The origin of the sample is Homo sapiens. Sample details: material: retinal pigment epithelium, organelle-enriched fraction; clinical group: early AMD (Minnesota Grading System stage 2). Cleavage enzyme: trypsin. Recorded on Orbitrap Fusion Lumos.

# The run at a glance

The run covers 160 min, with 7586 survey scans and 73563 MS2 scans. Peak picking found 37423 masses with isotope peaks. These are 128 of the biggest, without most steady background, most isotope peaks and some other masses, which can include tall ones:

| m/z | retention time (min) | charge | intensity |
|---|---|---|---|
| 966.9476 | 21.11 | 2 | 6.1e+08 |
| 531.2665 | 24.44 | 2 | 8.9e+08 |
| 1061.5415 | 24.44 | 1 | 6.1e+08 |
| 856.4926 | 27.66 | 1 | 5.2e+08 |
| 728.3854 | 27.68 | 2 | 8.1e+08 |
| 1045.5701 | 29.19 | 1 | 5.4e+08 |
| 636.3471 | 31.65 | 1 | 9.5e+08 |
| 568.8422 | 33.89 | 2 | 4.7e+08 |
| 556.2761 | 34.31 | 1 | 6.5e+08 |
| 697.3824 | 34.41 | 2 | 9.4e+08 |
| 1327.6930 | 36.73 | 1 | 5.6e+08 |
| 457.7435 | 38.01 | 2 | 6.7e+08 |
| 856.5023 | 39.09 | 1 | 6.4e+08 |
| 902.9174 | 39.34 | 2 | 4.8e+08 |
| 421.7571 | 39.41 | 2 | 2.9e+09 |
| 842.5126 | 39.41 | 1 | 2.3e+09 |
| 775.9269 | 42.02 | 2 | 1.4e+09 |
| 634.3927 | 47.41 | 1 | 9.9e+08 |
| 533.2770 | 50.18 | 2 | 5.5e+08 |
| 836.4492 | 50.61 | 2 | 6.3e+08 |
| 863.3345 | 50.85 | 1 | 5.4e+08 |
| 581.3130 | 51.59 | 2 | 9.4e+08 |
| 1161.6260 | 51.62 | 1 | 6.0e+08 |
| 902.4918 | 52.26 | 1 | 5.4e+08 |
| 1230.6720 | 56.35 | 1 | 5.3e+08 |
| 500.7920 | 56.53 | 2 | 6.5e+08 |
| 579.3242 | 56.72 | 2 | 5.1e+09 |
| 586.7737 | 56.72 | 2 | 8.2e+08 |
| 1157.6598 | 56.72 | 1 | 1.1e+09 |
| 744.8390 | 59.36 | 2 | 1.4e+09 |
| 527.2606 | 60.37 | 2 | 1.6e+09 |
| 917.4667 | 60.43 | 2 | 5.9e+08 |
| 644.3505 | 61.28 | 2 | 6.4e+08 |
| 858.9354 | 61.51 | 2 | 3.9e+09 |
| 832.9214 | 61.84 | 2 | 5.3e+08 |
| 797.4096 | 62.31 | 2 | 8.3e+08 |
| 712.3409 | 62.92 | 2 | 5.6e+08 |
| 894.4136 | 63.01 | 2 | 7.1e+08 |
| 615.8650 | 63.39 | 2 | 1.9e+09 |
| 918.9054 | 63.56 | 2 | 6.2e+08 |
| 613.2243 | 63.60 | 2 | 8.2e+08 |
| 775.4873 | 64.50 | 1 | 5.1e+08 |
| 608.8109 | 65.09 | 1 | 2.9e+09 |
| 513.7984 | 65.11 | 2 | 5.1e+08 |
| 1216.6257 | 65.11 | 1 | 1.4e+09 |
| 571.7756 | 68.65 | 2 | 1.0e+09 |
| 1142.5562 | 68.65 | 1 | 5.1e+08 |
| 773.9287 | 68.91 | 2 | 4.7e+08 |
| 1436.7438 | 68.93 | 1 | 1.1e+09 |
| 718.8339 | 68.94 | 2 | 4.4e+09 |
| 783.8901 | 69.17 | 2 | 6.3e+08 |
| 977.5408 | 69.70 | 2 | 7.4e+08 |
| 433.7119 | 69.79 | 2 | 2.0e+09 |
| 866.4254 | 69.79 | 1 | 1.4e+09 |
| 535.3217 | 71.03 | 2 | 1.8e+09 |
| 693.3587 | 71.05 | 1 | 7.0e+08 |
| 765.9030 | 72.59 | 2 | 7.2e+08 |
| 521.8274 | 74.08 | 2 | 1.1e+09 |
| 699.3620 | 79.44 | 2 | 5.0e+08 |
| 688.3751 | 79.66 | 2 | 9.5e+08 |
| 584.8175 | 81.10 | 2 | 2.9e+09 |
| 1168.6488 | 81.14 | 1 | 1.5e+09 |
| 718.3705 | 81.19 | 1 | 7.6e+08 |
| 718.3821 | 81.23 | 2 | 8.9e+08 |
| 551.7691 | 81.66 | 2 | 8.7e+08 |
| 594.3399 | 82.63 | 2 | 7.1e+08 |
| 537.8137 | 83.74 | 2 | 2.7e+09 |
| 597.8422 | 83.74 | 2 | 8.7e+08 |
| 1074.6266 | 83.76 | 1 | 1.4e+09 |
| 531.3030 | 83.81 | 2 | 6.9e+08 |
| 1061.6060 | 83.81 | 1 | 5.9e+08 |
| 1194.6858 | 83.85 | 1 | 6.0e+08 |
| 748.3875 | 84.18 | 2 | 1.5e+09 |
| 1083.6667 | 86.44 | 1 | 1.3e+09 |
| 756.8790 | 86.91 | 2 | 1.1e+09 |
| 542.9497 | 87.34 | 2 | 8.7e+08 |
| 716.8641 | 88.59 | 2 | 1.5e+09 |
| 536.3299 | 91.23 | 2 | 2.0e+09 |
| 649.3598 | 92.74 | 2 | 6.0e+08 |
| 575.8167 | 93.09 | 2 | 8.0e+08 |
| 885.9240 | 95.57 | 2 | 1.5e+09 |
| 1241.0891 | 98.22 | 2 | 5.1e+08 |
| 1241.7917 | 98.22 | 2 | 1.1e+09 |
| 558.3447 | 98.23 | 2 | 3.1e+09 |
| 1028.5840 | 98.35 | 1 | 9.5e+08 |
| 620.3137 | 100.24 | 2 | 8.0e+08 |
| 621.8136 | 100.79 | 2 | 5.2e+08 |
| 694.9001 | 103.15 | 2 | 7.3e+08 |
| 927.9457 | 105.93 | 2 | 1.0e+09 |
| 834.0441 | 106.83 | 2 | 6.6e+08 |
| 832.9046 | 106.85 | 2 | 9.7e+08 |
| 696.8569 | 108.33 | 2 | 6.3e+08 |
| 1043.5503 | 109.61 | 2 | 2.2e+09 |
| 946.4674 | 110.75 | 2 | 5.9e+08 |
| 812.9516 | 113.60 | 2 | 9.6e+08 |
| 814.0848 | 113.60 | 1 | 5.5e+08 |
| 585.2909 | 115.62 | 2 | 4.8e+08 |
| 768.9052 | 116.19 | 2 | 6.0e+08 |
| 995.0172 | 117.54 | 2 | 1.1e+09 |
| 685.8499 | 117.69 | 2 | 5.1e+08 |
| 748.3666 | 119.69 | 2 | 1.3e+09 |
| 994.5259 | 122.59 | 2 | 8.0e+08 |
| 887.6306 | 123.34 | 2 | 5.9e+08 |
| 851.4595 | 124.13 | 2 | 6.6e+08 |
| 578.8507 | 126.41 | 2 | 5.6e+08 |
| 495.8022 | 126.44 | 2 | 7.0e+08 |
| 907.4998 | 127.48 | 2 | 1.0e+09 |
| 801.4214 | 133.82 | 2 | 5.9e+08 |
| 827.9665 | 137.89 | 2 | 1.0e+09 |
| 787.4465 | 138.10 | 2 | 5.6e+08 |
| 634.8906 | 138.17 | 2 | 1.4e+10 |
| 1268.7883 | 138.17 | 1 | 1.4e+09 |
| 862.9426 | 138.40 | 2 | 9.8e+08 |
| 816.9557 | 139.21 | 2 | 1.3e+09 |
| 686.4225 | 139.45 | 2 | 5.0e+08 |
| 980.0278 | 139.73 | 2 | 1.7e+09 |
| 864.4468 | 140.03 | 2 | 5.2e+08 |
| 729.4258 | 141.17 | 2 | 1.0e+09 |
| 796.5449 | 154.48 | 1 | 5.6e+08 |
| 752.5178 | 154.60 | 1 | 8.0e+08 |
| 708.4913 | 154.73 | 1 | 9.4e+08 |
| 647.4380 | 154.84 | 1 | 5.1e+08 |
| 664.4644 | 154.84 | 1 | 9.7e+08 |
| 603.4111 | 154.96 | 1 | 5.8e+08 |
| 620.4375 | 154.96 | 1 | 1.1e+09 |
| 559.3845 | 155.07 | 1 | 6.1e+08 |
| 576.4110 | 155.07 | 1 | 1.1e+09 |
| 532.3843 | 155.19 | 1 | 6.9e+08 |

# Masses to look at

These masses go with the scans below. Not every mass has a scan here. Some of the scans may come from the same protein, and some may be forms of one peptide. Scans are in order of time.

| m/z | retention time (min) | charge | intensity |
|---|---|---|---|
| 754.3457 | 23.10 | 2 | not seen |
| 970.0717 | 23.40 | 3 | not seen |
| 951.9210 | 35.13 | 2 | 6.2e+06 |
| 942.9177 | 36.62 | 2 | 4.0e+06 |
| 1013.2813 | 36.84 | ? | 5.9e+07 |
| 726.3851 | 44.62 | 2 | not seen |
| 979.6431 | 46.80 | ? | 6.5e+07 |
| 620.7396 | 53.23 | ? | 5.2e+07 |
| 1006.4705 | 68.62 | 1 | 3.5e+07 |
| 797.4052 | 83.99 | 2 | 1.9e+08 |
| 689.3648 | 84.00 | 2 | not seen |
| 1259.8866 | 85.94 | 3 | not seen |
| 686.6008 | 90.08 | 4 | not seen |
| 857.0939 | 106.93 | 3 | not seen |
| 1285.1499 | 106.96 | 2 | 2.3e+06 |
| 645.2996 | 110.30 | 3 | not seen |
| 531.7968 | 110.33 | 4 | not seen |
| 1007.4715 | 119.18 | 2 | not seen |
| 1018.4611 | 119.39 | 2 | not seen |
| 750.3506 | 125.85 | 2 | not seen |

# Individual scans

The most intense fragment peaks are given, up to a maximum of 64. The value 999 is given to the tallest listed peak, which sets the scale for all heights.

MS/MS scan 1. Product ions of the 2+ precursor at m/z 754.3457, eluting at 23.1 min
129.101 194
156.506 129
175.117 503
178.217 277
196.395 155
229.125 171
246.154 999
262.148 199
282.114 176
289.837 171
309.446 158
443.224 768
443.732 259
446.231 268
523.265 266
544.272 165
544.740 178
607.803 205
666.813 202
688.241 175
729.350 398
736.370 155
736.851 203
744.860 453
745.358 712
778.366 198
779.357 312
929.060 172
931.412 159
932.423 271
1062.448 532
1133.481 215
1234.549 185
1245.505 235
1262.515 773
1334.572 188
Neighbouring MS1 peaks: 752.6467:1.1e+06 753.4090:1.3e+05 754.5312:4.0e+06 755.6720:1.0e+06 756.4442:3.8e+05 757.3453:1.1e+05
Peptide: (-18.01)-EAGGGGPDRGPEAEAR
Confidence: long shot, 35%
Fragment assignments: 175.12 [y_1], 229.13 [y_2-NH3], 246.15 [y_2], 443.22 [y_8++], 446.23 [y_4], 729.35 [y_7], 1062.45 [b_12], 1133.48 [b_13], 1245.51 [b_14-NH3], 1262.52 [b_14]

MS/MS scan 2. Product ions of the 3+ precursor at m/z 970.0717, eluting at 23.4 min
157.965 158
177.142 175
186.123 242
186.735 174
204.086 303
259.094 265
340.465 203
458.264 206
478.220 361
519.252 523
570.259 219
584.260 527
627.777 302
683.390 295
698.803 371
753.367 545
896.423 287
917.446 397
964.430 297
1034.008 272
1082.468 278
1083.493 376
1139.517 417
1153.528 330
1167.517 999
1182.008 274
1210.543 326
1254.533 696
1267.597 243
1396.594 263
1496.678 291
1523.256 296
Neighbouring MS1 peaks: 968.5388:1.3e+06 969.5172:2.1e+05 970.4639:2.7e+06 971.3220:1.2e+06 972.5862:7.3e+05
Peptide: SPEGPREEEAAGGEEESPDS(+27.99)SPHGEASR
Confidence: long shot, 15%
Close rivals: SPEGPREEEAAGGEEESPDSS(+27.99)PHGEASR (long shot, 15%); SPEGPREEEAAGGEEES(+27.99)PDSSPHGEASR (long shot, 5%)
Fragment assignments under the best match: 259.09 [EE internal], 478.22 [y_9++], 519.25 [y_5], 584.26 [y_11++], 627.78 [y_12++], 698.80 [b_14++], 753.37 [b_7], 1082.47 [b_10], 1153.53 [b_11], 1167.52 [y_11], 1210.54 [b_12], 1254.53 [y_12], 1396.59 [b_14]

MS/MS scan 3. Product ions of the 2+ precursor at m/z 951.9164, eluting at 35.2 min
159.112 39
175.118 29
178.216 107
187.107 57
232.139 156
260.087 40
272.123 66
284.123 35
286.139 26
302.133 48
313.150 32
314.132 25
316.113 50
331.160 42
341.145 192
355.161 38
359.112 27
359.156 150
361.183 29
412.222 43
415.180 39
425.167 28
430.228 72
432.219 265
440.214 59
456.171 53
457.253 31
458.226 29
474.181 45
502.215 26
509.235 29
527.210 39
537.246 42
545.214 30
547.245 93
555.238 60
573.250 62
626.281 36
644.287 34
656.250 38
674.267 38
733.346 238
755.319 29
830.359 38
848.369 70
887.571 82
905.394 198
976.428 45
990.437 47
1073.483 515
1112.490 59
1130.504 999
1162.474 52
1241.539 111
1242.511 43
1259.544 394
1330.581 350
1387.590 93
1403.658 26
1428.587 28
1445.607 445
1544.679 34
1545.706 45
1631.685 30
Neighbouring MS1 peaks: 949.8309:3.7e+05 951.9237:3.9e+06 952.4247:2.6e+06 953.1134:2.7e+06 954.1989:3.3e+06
Peptide: VGDSVDAEGPAGDSVDAEGR
Confidence: near certain, 99%
Fragment assignments: 159.11 [SV-CO internal], 175.12 [y_1], 187.11 [SV internal], 232.14 [y_2], 260.09 [GDS internal], 272.12 [b_3], 284.12 [EGP internal], 286.14 [VDA internal], 302.13 [DSV internal], 316.11 [DAE internal], 331.16 [a_4], 341.15 [b_4-H2O], 355.16 [AEGP internal], 359.16 [b_4], 361.18 [y_3], 415.18 [VDAE internal], 430.23 [a_5], 432.22 [y_4], 440.21 [b_5-H2O], 458.23 [b_5], 537.25 [y_11++], 547.25 [y_5], 555.24 [b_6-H2O], 573.25 [b_6], 626.28 [b_7-H2O], 644.29 [b_7], 733.35 [y_7], 755.32 [b_8-H2O], 830.36 [b_9], 848.37 [y_8], 905.39 [y_9], 976.43 [y_10], 1073.48 [y_11], 1112.49 [y_12-H2O], 1130.50 [y_12], 1241.54 [y_13-H2O], 1242.51 [y_13-NH3], 1259.54 [y_13], 1330.58 [y_14], 1428.59 [y_15-NH3], 1445.61 [y_15], 1544.68 [y_16]

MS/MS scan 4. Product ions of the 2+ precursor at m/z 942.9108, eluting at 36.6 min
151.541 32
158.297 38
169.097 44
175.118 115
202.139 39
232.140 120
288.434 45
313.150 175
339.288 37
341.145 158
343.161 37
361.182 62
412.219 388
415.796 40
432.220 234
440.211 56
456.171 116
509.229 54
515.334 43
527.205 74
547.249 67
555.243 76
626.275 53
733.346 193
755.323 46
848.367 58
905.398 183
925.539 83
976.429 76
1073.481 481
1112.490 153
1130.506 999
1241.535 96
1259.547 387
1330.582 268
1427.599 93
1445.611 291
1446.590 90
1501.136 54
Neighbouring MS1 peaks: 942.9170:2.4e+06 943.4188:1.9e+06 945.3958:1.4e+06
Compared with scan 3, the neutral mass is about 18.01 Da lighter. Shared peaks include that scan's y_8, y_9, y_10, y_11, y_12, y_13, y_14 and y_15. Shifted by that mass: that scan's b_4 to 341.15, b_5 to 440.21, b_6 to 555.24, b_7 to 626.28.
Peptide: VGD(-18.01)SVDAEGPAGDSVDAEGR
Confidence: toss-up, 60%
Close rivals: VGDS(-18.01)VDAEGPAGDSVDAEGR (long shot, 15%); VGDSVD(-18.01)AEGPAGDSVDAEGR (long shot, 5%)
Fragment assignments under the best match: 169.10 [PA internal], 175.12 [y_1], 232.14 [y_2], 313.15 [a_4], 341.15 [b_4], 361.18 [y_3], 412.22 [a_5], 432.22 [y_4], 440.21 [b_5], 547.25 [y_5], 555.24 [b_6], 626.28 [b_7], 733.35 [y_7], 755.32 [b_8], 848.37 [y_8], 905.40 [y_9], 976.43 [y_10], 1073.48 [y_11], 1112.49 [y_12-H2O], 1130.51 [y_12], 1241.54 [y_13-H2O], 1259.55 [y_13], 1330.58 [y_14], 1427.60 [y_15-H2O], 1445.61 [y_15]

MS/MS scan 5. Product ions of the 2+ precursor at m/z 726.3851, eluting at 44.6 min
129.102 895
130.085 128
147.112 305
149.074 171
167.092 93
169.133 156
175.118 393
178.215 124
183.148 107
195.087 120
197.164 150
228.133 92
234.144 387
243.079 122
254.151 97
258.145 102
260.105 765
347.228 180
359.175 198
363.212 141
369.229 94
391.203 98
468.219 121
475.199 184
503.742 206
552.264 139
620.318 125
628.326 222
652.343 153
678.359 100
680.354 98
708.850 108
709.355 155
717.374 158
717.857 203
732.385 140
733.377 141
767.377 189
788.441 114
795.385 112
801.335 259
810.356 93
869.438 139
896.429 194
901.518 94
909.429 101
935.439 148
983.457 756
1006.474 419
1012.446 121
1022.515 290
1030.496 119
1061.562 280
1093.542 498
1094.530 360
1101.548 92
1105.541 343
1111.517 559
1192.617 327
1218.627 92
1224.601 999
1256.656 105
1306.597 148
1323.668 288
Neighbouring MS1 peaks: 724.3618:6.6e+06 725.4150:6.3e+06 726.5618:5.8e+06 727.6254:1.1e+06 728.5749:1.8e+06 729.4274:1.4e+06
Peptide: KVLQSEFC(+57.02)TAIR
Confidence: near certain, 99%
Fragment assignments: 175.12 [y_1], 620.32 [y_5], 717.37 [precursor-H2O++], 767.38 [y_6], 896.43 [y_7], 983.46 [y_8], 1093.54 [b_9], 1111.52 [y_9], 1224.60 [y_10], 1323.67 [y_11]
Likely co-fragmented peptide: PVGHC(+57.02)LEAAAVLSK, charge 2, m/z 726.39; its peaks: 147.11 [y_1], 234.14 [y_2], 254.15 [b_3], 347.23 [y_3], 935.44 [b_9], 1006.47 [b_10], 1061.56 [y_10], 1105.54 [b_11], 1218.63 [b_12]

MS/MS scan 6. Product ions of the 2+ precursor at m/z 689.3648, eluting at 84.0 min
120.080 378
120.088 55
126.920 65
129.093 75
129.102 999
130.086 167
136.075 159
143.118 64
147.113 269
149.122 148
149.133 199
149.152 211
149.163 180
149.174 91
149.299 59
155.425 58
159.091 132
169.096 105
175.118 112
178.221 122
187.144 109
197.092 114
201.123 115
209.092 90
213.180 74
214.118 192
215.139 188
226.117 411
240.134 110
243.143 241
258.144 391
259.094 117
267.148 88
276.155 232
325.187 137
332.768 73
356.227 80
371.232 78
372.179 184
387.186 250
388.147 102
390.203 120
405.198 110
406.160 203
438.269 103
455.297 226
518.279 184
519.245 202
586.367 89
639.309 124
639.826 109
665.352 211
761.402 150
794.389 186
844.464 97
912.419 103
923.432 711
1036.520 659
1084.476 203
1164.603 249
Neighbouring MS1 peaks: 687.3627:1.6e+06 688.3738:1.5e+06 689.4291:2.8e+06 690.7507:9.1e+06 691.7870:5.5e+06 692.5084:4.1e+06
Peptide: VNKIEEFLEEK
Confidence: near certain, 99%
Fragment assignments: 120.08 [imm F], 129.10 [y_1-H2O], 130.09 [y_1-NH3], 147.11 [y_1], 197.09 [b_2-NH3], 214.12 [b_2], 243.14 [NK internal], 258.14 [y_2-H2O], 259.09 [EE internal], 276.16 [y_2], 325.19 [b_3-NH3], 356.23 [NKI internal], 387.19 [y_3-H2O], 388.15 [EEF-H2O internal], 390.20 [EFL internal], 405.20 [y_3], 406.16 [EEF internal], 438.27 [b_4-NH3], 455.30 [b_4], 518.28 [y_4], 519.25 [IEEF internal], 639.83 [y_10++], 665.35 [y_5], 794.39 [y_6], 923.43 [y_7], 1036.52 [y_8], 1164.60 [y_9]

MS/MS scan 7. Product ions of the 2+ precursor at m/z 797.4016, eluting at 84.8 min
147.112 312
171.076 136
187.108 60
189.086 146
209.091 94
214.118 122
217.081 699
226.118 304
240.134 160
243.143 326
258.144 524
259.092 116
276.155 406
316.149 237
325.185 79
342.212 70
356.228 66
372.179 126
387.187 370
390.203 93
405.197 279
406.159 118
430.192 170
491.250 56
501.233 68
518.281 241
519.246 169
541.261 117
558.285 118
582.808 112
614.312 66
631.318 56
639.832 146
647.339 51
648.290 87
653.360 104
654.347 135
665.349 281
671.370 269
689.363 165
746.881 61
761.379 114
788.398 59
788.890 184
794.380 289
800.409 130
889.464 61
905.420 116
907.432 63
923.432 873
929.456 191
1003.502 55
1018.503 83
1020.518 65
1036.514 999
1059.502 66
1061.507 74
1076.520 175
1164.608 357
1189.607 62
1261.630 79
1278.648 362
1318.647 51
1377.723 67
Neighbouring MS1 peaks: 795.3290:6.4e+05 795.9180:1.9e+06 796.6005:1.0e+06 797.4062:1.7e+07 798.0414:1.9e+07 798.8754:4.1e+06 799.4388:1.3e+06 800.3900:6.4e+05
Relative to scan 6, this peptide measures about 216.07 Da heavier. Shared peaks include that scan's y_2, y_3, y_4, y_5, y_7, y_8, y_9 and y_10++. Shifted by that mass: scan 6's b_2 to 430.19 (b_4 here), b_4 to 671.37 (b_6 here).
Peptide: TDVNKIEEFLEEK
Confidence: near certain, 99%
Fragment assignments: 147.11 [y_1], 189.09 [a_2], 214.12 [VN internal], 217.08 [b_2], 243.14 [NK internal], 258.14 [y_2-H2O], 259.09 [EE internal], 276.16 [y_2], 316.15 [b_3], 342.21 [VNK internal], 356.23 [NKI internal], 387.19 [y_3-H2O], 390.20 [EFL internal], 405.20 [y_3], 406.16 [EEF internal], 430.19 [b_4], 518.28 [y_4], 519.25 [IEEF internal], 541.26 [b_5-NH3], 558.29 [b_5], 582.81 [y_9++], 631.32 [y_10-NH3++], 639.83 [y_10++], 647.34 [y_5-H2O], 653.36 [b_6-H2O], 654.35 [b_6-NH3], 665.35 [y_5], 671.37 [b_6], 689.36 [y_11++], 746.88 [y_12++], 788.40 [precursor-H2O++], 788.89 [precursor-NH3++], 800.41 [b_7], 905.42 [y_7-H2O], 923.43 [y_7], 929.46 [b_8], 1018.50 [y_8-H2O], 1036.51 [y_8], 1059.50 [b_9-NH3], 1076.52 [b_9], 1164.61 [y_9], 1189.61 [b_10], 1261.63 [y_10-NH3], 1278.65 [y_10], 1318.65 [b_11], 1377.72 [y_11]

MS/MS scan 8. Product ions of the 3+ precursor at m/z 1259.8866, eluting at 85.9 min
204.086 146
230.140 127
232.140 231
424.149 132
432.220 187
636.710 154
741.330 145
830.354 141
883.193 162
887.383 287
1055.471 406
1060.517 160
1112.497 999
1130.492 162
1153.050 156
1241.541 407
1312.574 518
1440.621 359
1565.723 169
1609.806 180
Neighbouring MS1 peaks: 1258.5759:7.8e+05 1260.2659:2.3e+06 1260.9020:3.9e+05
Peptide: VGDSVDAEGPAGDSVDAEGPLGDNIQAEGPAGD(-18.01)SVDAEGR
Confidence: long shot, 15%
Close rivals: VGDSVDAEGPAGDSVDAEGPLGDNIQAEGPAGDSVD(-18.01)AEGR (long shot, 15%)
Fragment assignments under the best match: 232.14 [y_2], 432.22 [y_4], 830.35 [b_9], 887.38 [y_9], 1055.47 [b_12], 1112.50 [y_12], 1241.54 [y_13], 1312.57 [y_14], 1440.62 [y_15]

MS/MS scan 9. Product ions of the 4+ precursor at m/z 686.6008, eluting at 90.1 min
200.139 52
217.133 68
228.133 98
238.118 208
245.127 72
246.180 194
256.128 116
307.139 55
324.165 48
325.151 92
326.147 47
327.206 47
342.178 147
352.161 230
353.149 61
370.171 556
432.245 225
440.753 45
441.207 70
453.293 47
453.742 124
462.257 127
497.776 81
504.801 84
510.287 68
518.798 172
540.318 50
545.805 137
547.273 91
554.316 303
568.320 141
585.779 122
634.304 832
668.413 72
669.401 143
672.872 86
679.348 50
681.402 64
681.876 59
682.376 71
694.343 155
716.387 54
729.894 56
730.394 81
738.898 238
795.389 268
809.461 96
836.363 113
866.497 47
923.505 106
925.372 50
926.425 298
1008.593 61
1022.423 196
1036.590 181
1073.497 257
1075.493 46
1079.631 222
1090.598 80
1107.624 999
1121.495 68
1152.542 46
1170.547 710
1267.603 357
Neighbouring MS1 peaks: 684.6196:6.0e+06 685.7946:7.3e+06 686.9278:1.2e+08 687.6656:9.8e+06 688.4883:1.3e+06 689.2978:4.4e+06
Peptide: RKPADLQNLAPGTNPPFMTFDGEVK
Confidence: near certain, 99%
Fragment assignments: 200.14 [NL-CO internal], 217.13 [PF-CO internal], 228.13 [NL internal], 238.12 [PGT-H2O internal], 245.13 [PF internal], 246.18 [y_2], 256.13 [PGT internal], 342.18 [PPF internal], 370.17 [PGTN internal], 432.25 [y_4], 453.29 [b_4], 453.74 [b_8-NH3++], 462.26 [b_8++], 510.29 [b_9-NH3++], 518.80 [b_9++], 545.81 [b_10-NH3++], 547.27 [y_5], 554.32 [b_10++], 568.32 [b_5], 585.78 [y_10++], 634.30 [y_11++], 672.87 [b_13-H2O++], 681.40 [b_6], 681.88 [b_13++], 682.38 [b_13++ isotope], 694.34 [y_6], 729.89 [b_14-H2O++], 730.39 [b_14-H2O++ isotope], 738.90 [b_14++], 795.39 [y_7], 809.46 [b_7], 923.51 [b_8], 926.43 [y_8], 1008.59 [a_9], 1036.59 [b_9], 1073.50 [y_9], 1079.63 [a_10], 1090.60 [b_10-NH3], 1107.62 [b_10], 1152.54 [y_10-H2O], 1170.55 [y_10], 1267.60 [y_11]

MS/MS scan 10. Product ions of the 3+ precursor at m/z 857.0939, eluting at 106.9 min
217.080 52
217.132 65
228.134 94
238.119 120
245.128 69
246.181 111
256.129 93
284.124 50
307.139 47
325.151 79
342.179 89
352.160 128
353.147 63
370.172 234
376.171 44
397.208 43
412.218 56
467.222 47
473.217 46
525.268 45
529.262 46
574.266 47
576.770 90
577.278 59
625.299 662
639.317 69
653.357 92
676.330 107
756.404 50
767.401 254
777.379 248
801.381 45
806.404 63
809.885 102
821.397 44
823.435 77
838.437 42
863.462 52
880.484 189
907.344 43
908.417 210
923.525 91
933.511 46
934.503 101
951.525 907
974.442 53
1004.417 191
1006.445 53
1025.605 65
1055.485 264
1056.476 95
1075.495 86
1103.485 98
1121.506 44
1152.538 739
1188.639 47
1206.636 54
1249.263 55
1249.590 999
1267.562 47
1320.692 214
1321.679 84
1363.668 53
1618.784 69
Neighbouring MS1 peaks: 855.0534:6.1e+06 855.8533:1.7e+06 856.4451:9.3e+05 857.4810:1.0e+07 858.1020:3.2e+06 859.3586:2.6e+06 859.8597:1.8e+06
Peptide: KPADLQNLAPGTNPPFMTFD(-18.01)GEVK
Confidence: likely, 70%
Close rivals: KPADLQNLAPGTNPPFMTFDGE(-18.01)VK (long shot, 15%)
Fragment assignments under the best match: 217.13 [PF-CO internal], 228.13 [NL internal], 245.13 [PF internal], 246.18 [y_2], 256.13 [y_5-H2O++], 284.12 [PAD internal], 342.18 [PPF internal], 370.17 [PGTN internal], 376.17 [PFM internal], 397.21 [PADL internal], 412.22 [b_4], 467.22 [PGTNP internal], 525.27 [PADLQ internal], 529.26 [y_5], 574.27 [PPFMT internal], 576.77 [y_10++], 625.30 [y_11++], 653.36 [b_6], 676.33 [y_6], 767.40 [b_7], 777.38 [y_7], 801.38 [y_15-NH3++], 809.89 [y_15++], 863.46 [b_8-NH3], 880.48 [b_8], 908.42 [y_8], 923.53 [a_9], 933.51 [b_9-H2O], 934.50 [b_9-NH3], 951.53 [b_9], 1055.49 [y_9], 1152.54 [y_10], 1188.64 [b_12-H2O], 1206.64 [b_12], 1249.59 [y_11], 1320.69 [b_13]

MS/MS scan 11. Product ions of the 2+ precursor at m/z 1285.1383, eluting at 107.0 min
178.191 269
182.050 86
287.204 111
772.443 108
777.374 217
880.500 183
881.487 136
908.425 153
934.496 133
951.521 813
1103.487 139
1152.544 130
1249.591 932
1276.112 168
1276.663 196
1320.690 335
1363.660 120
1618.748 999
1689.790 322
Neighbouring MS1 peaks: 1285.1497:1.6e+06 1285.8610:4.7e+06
Peptide: KPADLQNLAPGTNPPFMTFD(-18.01)GEVK
Confidence: long shot, 25%
Close rivals: KPADLQNLAPGTNPPFMT(-18.01)FDGEVK (long shot, 10%)
Fragment assignments under the best match: 777.37 [y_7], 880.50 [b_8], 908.43 [y_8], 934.50 [b_9-NH3], 951.52 [b_9], 1152.54 [y_10], 1249.59 [y_11], 1276.11 [precursor-H2O++], 1320.69 [b_13], 1363.66 [y_12], 1618.75 [y_15], 1689.79 [y_16]

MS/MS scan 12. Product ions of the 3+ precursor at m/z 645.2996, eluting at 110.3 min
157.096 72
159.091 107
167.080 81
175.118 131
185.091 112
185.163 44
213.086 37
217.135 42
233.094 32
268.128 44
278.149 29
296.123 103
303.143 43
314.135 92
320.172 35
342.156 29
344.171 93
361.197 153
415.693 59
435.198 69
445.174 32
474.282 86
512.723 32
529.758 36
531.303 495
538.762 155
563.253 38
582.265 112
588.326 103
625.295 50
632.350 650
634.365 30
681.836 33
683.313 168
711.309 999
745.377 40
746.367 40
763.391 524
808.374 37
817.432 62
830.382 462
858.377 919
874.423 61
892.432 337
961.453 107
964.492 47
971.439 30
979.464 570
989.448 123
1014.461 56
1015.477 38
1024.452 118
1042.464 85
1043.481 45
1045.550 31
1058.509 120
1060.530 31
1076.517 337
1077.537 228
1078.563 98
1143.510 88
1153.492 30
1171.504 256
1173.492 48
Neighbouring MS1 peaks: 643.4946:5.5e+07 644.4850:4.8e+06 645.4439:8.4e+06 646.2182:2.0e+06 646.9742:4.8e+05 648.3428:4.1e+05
Peptide: YRDFEFPSEMTGIWR
Confidence: near certain, 99%
Fragment assignments: 157.10 [PS-CO internal], 159.09 [imm W], 167.08 [PS-H2O internal], 175.12 [y_1], 185.09 [PS internal], 233.09 [MT internal], 296.12 [PSE-H2O internal], 303.14 [b_2-NH3], 314.14 [PSE internal], 320.17 [b_2], 344.17 [y_2-NH3], 361.20 [y_2], 435.20 [b_3], 445.17 [PSEM internal], 474.28 [y_3], 529.76 [y_9-H2O++], 531.30 [y_4], 538.76 [y_9++], 582.27 [b_4], 632.35 [y_5], 683.31 [a_5], 711.31 [b_5], 745.38 [y_6-H2O], 746.37 [y_6-NH3], 763.39 [y_6], 830.38 [a_6], 858.38 [b_6], 874.42 [y_7-H2O], 892.43 [y_7], 961.45 [y_8-H2O], 979.46 [y_8], 1014.46 [a_8], 1024.45 [b_8-H2O], 1042.46 [b_8], 1058.51 [y_9-H2O], 1076.52 [y_9], 1143.51 [a_9], 1153.49 [b_9-H2O], 1171.50 [b_9]

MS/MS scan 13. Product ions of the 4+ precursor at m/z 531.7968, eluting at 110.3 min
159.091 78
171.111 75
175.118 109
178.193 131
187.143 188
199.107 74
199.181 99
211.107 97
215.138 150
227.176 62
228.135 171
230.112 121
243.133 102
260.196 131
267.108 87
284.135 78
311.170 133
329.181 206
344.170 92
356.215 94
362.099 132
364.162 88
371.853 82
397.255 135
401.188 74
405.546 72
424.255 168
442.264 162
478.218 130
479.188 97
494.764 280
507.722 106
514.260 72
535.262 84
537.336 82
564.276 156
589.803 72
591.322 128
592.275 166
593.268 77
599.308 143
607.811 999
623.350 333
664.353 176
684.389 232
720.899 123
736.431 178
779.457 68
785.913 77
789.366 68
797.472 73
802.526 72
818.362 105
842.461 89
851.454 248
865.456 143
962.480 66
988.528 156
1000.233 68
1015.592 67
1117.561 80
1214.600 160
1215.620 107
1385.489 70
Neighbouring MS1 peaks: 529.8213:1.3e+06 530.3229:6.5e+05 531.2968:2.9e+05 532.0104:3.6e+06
Peptide: VQTLLELLPEHDLPEHLK
Confidence: near certain, 99%
Fragment assignments: 187.14 [TL-CO internal], 199.18 [LL-CO internal], 211.11 [b_2-NH3], 215.14 [TL internal], 227.18 [LL internal], 228.14 [b_2], 230.11 [QT internal], 243.13 [LE internal], 260.20 [y_2], 267.11 [EH internal], 311.17 [b_3-H2O], 329.18 [b_3], 356.22 [LLE internal], 364.16 [PEH internal], 397.26 [y_3], 405.55 [y_10+++], 424.26 [b_4-H2O], 442.26 [b_4], 479.19 [PEHD internal], 494.76 [y_8++], 537.34 [b_5-H2O], 592.28 [PEHDL internal], 607.81 [y_10++], 623.35 [y_5], 664.35 [y_11++], 684.39 [b_6], 720.90 [y_12++], 736.43 [y_6], 779.46 [b_7-H2O], 797.47 [b_7], 851.45 [y_7], 988.53 [y_8], 1117.56 [y_9], 1214.60 [y_10]

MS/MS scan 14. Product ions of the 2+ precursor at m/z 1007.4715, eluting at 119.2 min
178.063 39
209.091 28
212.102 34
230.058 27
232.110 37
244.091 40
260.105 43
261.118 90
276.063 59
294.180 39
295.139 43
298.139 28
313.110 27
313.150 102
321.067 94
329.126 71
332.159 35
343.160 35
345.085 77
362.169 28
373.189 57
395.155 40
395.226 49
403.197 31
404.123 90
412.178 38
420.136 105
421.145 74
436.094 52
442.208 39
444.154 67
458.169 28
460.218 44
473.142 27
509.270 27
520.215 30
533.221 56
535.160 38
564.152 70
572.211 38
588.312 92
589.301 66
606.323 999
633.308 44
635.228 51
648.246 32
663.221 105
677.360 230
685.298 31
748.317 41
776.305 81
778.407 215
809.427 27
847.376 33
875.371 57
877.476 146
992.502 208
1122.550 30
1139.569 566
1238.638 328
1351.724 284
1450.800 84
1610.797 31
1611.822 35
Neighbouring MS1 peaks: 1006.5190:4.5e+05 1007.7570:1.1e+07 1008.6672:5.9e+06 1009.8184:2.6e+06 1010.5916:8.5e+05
Peptide: GADC(+57.02)C(+57.02)VLVFDVTAPNTFK
Confidence: near certain, 99%
Fragment assignments: 212.10 [PN internal], 232.11 [C(+57.02)V-CO internal], 244.09 [b_3], 260.11 [C(+57.02)V internal], 276.06 [DC(+57.02) internal], 294.18 [y_2], 295.14 [PNT-H2O internal], 313.15 [PNT internal], 321.07 [C(+57.02)C(+57.02) internal], 362.17 [VFD internal], 373.19 [C(+57.02)VL internal], 395.23 [y_3], 404.12 [b_4], 420.14 [C(+57.02)C(+57.02)V internal], 436.09 [DC(+57.02)C(+57.02) internal], 460.22 [PNTF internal], 509.27 [y_4], 533.22 [C(+57.02)C(+57.02)VL internal], 535.16 [DC(+57.02)C(+57.02)V internal], 564.15 [b_5], 588.31 [y_5-H2O], 589.30 [y_5-NH3], 606.32 [y_5], 635.23 [a_6], 663.22 [b_6], 677.36 [y_6], 776.31 [b_7], 778.41 [y_7], 847.38 [a_8], 875.37 [b_8], 877.48 [y_8], 992.50 [y_9], 1122.55 [y_10-NH3], 1139.57 [y_10], 1238.64 [y_11], 1351.72 [y_12], 1450.80 [y_13]

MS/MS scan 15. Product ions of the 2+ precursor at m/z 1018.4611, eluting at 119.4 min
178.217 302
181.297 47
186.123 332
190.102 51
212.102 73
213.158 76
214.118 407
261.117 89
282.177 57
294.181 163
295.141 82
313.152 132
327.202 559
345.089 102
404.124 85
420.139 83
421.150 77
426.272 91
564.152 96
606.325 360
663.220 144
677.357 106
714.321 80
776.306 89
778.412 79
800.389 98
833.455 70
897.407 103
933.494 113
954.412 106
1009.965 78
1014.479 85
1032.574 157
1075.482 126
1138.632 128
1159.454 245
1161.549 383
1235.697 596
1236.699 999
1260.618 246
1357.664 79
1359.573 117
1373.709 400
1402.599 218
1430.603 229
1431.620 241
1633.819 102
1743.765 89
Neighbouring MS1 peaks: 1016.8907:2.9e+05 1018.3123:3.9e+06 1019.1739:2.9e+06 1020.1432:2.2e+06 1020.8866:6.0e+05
Compared with scan 14, the neutral mass is about 21.98 Da heavier. Recurring here: scan 14's b_4, b_5, b_6, b_7, y_2, y_5, y_6 and y_7. Shifted by that mass: that scan's y_9 to 1014.48, y_10 to 1161.55, y_11 to 1260.62, y_12 to 1373.71.
Peptide: GADC(+57.02)C(+57.02)VLVFDVTAPNTFK plus a sodium ion in place of a proton (+21.982 Da), site not determined
Confidence: very likely, 90%
Fragment assignments: 294.18 [y_2], 295.14 [PNT-H2O internal], 313.15 [PNT internal], 404.12 [b_4], 420.14 [C(+57.02)C(+57.02)V internal], 564.15 [b_5], 606.33 [y_5], 663.22 [b_6], 677.36 [y_6], 776.31 [b_7], 778.41 [y_7], 1009.97 [precursor-NH3++], 1014.48 [y_9], 1159.45 [b_10], 1161.55 [y_10], 1260.62 [y_11], 1359.57 [b_12], 1373.71 [y_12], 1430.60 [b_13]

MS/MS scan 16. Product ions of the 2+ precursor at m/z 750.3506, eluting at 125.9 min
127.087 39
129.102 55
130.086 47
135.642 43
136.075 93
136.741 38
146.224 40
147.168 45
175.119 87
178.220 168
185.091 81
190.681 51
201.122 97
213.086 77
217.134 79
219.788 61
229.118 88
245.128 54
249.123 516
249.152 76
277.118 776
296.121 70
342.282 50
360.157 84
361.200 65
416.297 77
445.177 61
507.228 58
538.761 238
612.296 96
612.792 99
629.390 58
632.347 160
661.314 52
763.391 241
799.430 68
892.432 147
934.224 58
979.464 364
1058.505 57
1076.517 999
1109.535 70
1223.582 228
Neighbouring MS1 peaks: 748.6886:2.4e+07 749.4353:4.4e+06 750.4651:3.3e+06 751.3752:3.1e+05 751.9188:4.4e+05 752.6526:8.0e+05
Relative to scan 12, the neutral mass is about 434.19 Da lighter. Recurring here: scan 12's y_1, y_2, y_5, y_6, y_7, y_8, y_9 and y_9++. Shifted by that mass: scan 12's b_5 to 277.12 (b_2 here).
Peptide: FEFPSEMTGIWR
Confidence: near certain, 99%
Fragment assignments: 175.12 [y_1], 185.09 [PS internal], 217.13 [FP-CO internal], 245.13 [FP internal], 249.12 [a_2], 277.12 [b_2], 361.20 [y_2], 445.18 [PSEM internal], 538.76 [y_9++], 612.30 [y_10++], 612.79 [y_10++ isotope], 632.35 [y_5], 763.39 [y_6], 892.43 [y_7], 979.46 [y_8], 1058.51 [y_9-H2O], 1076.52 [y_9], 1223.58 [y_10]

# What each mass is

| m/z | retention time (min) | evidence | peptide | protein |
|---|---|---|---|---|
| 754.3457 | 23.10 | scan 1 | (-18.01)-EAGGGGPDRGPEAEAR (only a guess) | CLIC6, if the peptide is right |
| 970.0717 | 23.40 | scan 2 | SPEGPREEEAAGGEEESPDS(+27.99)SPHGEASR (only a guess) | CLIC6, if the peptide is right |
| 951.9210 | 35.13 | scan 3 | VGDSVDAEGPAGDSVDAEGR | CLIC6 |
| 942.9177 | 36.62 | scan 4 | VGD(-18.01)SVDAEGPAGDSVDAEGR (site uncertain) | CLIC6 |
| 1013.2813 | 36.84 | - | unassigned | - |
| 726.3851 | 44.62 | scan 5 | KVLQSEFC(+57.02)TAIR | LIN7A |
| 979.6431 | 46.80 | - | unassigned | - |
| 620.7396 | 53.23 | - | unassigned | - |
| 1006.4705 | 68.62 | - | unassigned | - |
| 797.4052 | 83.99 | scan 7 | TDVNKIEEFLEEK | CLIC6 |
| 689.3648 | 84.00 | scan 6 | VNKIEEFLEEK | CLIC6 |
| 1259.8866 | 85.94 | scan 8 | VGDSVDAEGPAGDSVDAEGPLGDNIQAEGPAGD(-18.01)SVDAEGR (only a guess) | CLIC6, if the peptide is right |
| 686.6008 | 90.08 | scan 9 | RKPADLQNLAPGTNPPFMTFDGEVK | CLIC6 |
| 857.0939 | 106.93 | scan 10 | KPADLQNLAPGTNPPFMTFD(-18.01)GEVK (site uncertain) | CLIC6 |
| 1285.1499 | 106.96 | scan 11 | KPADLQNLAPGTNPPFMTFD(-18.01)GEVK (only a guess) | CLIC6, if the peptide is right |
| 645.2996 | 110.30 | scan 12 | YRDFEFPSEMTGIWR | CLIC6 |
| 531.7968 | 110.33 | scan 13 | VQTLLELLPEHDLPEHLK | ST3GAL5 |
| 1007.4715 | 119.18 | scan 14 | GADC(+57.02)C(+57.02)VLVFDVTAPNTFK | RAB7A |
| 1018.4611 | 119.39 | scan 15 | GADC(+57.02)C(+57.02)VLVFDVTAPNTFK + a sodium ion in place of a proton (+21.982 Da) (site open) | RAB7A |
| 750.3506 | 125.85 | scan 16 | FEFPSEMTGIWR | CLIC6 |

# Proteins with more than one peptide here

- Scans 3, 4, 6, 7, 9, 10, 12 and 16: 7 peptides of Chloride intracellular channel protein 6 (CLIC6, Q96NY7). These scans cover residues 226-245, 513-550 and 657-671 of its 704 residues. Scans 1, 2, 8 and 11 may belong here too.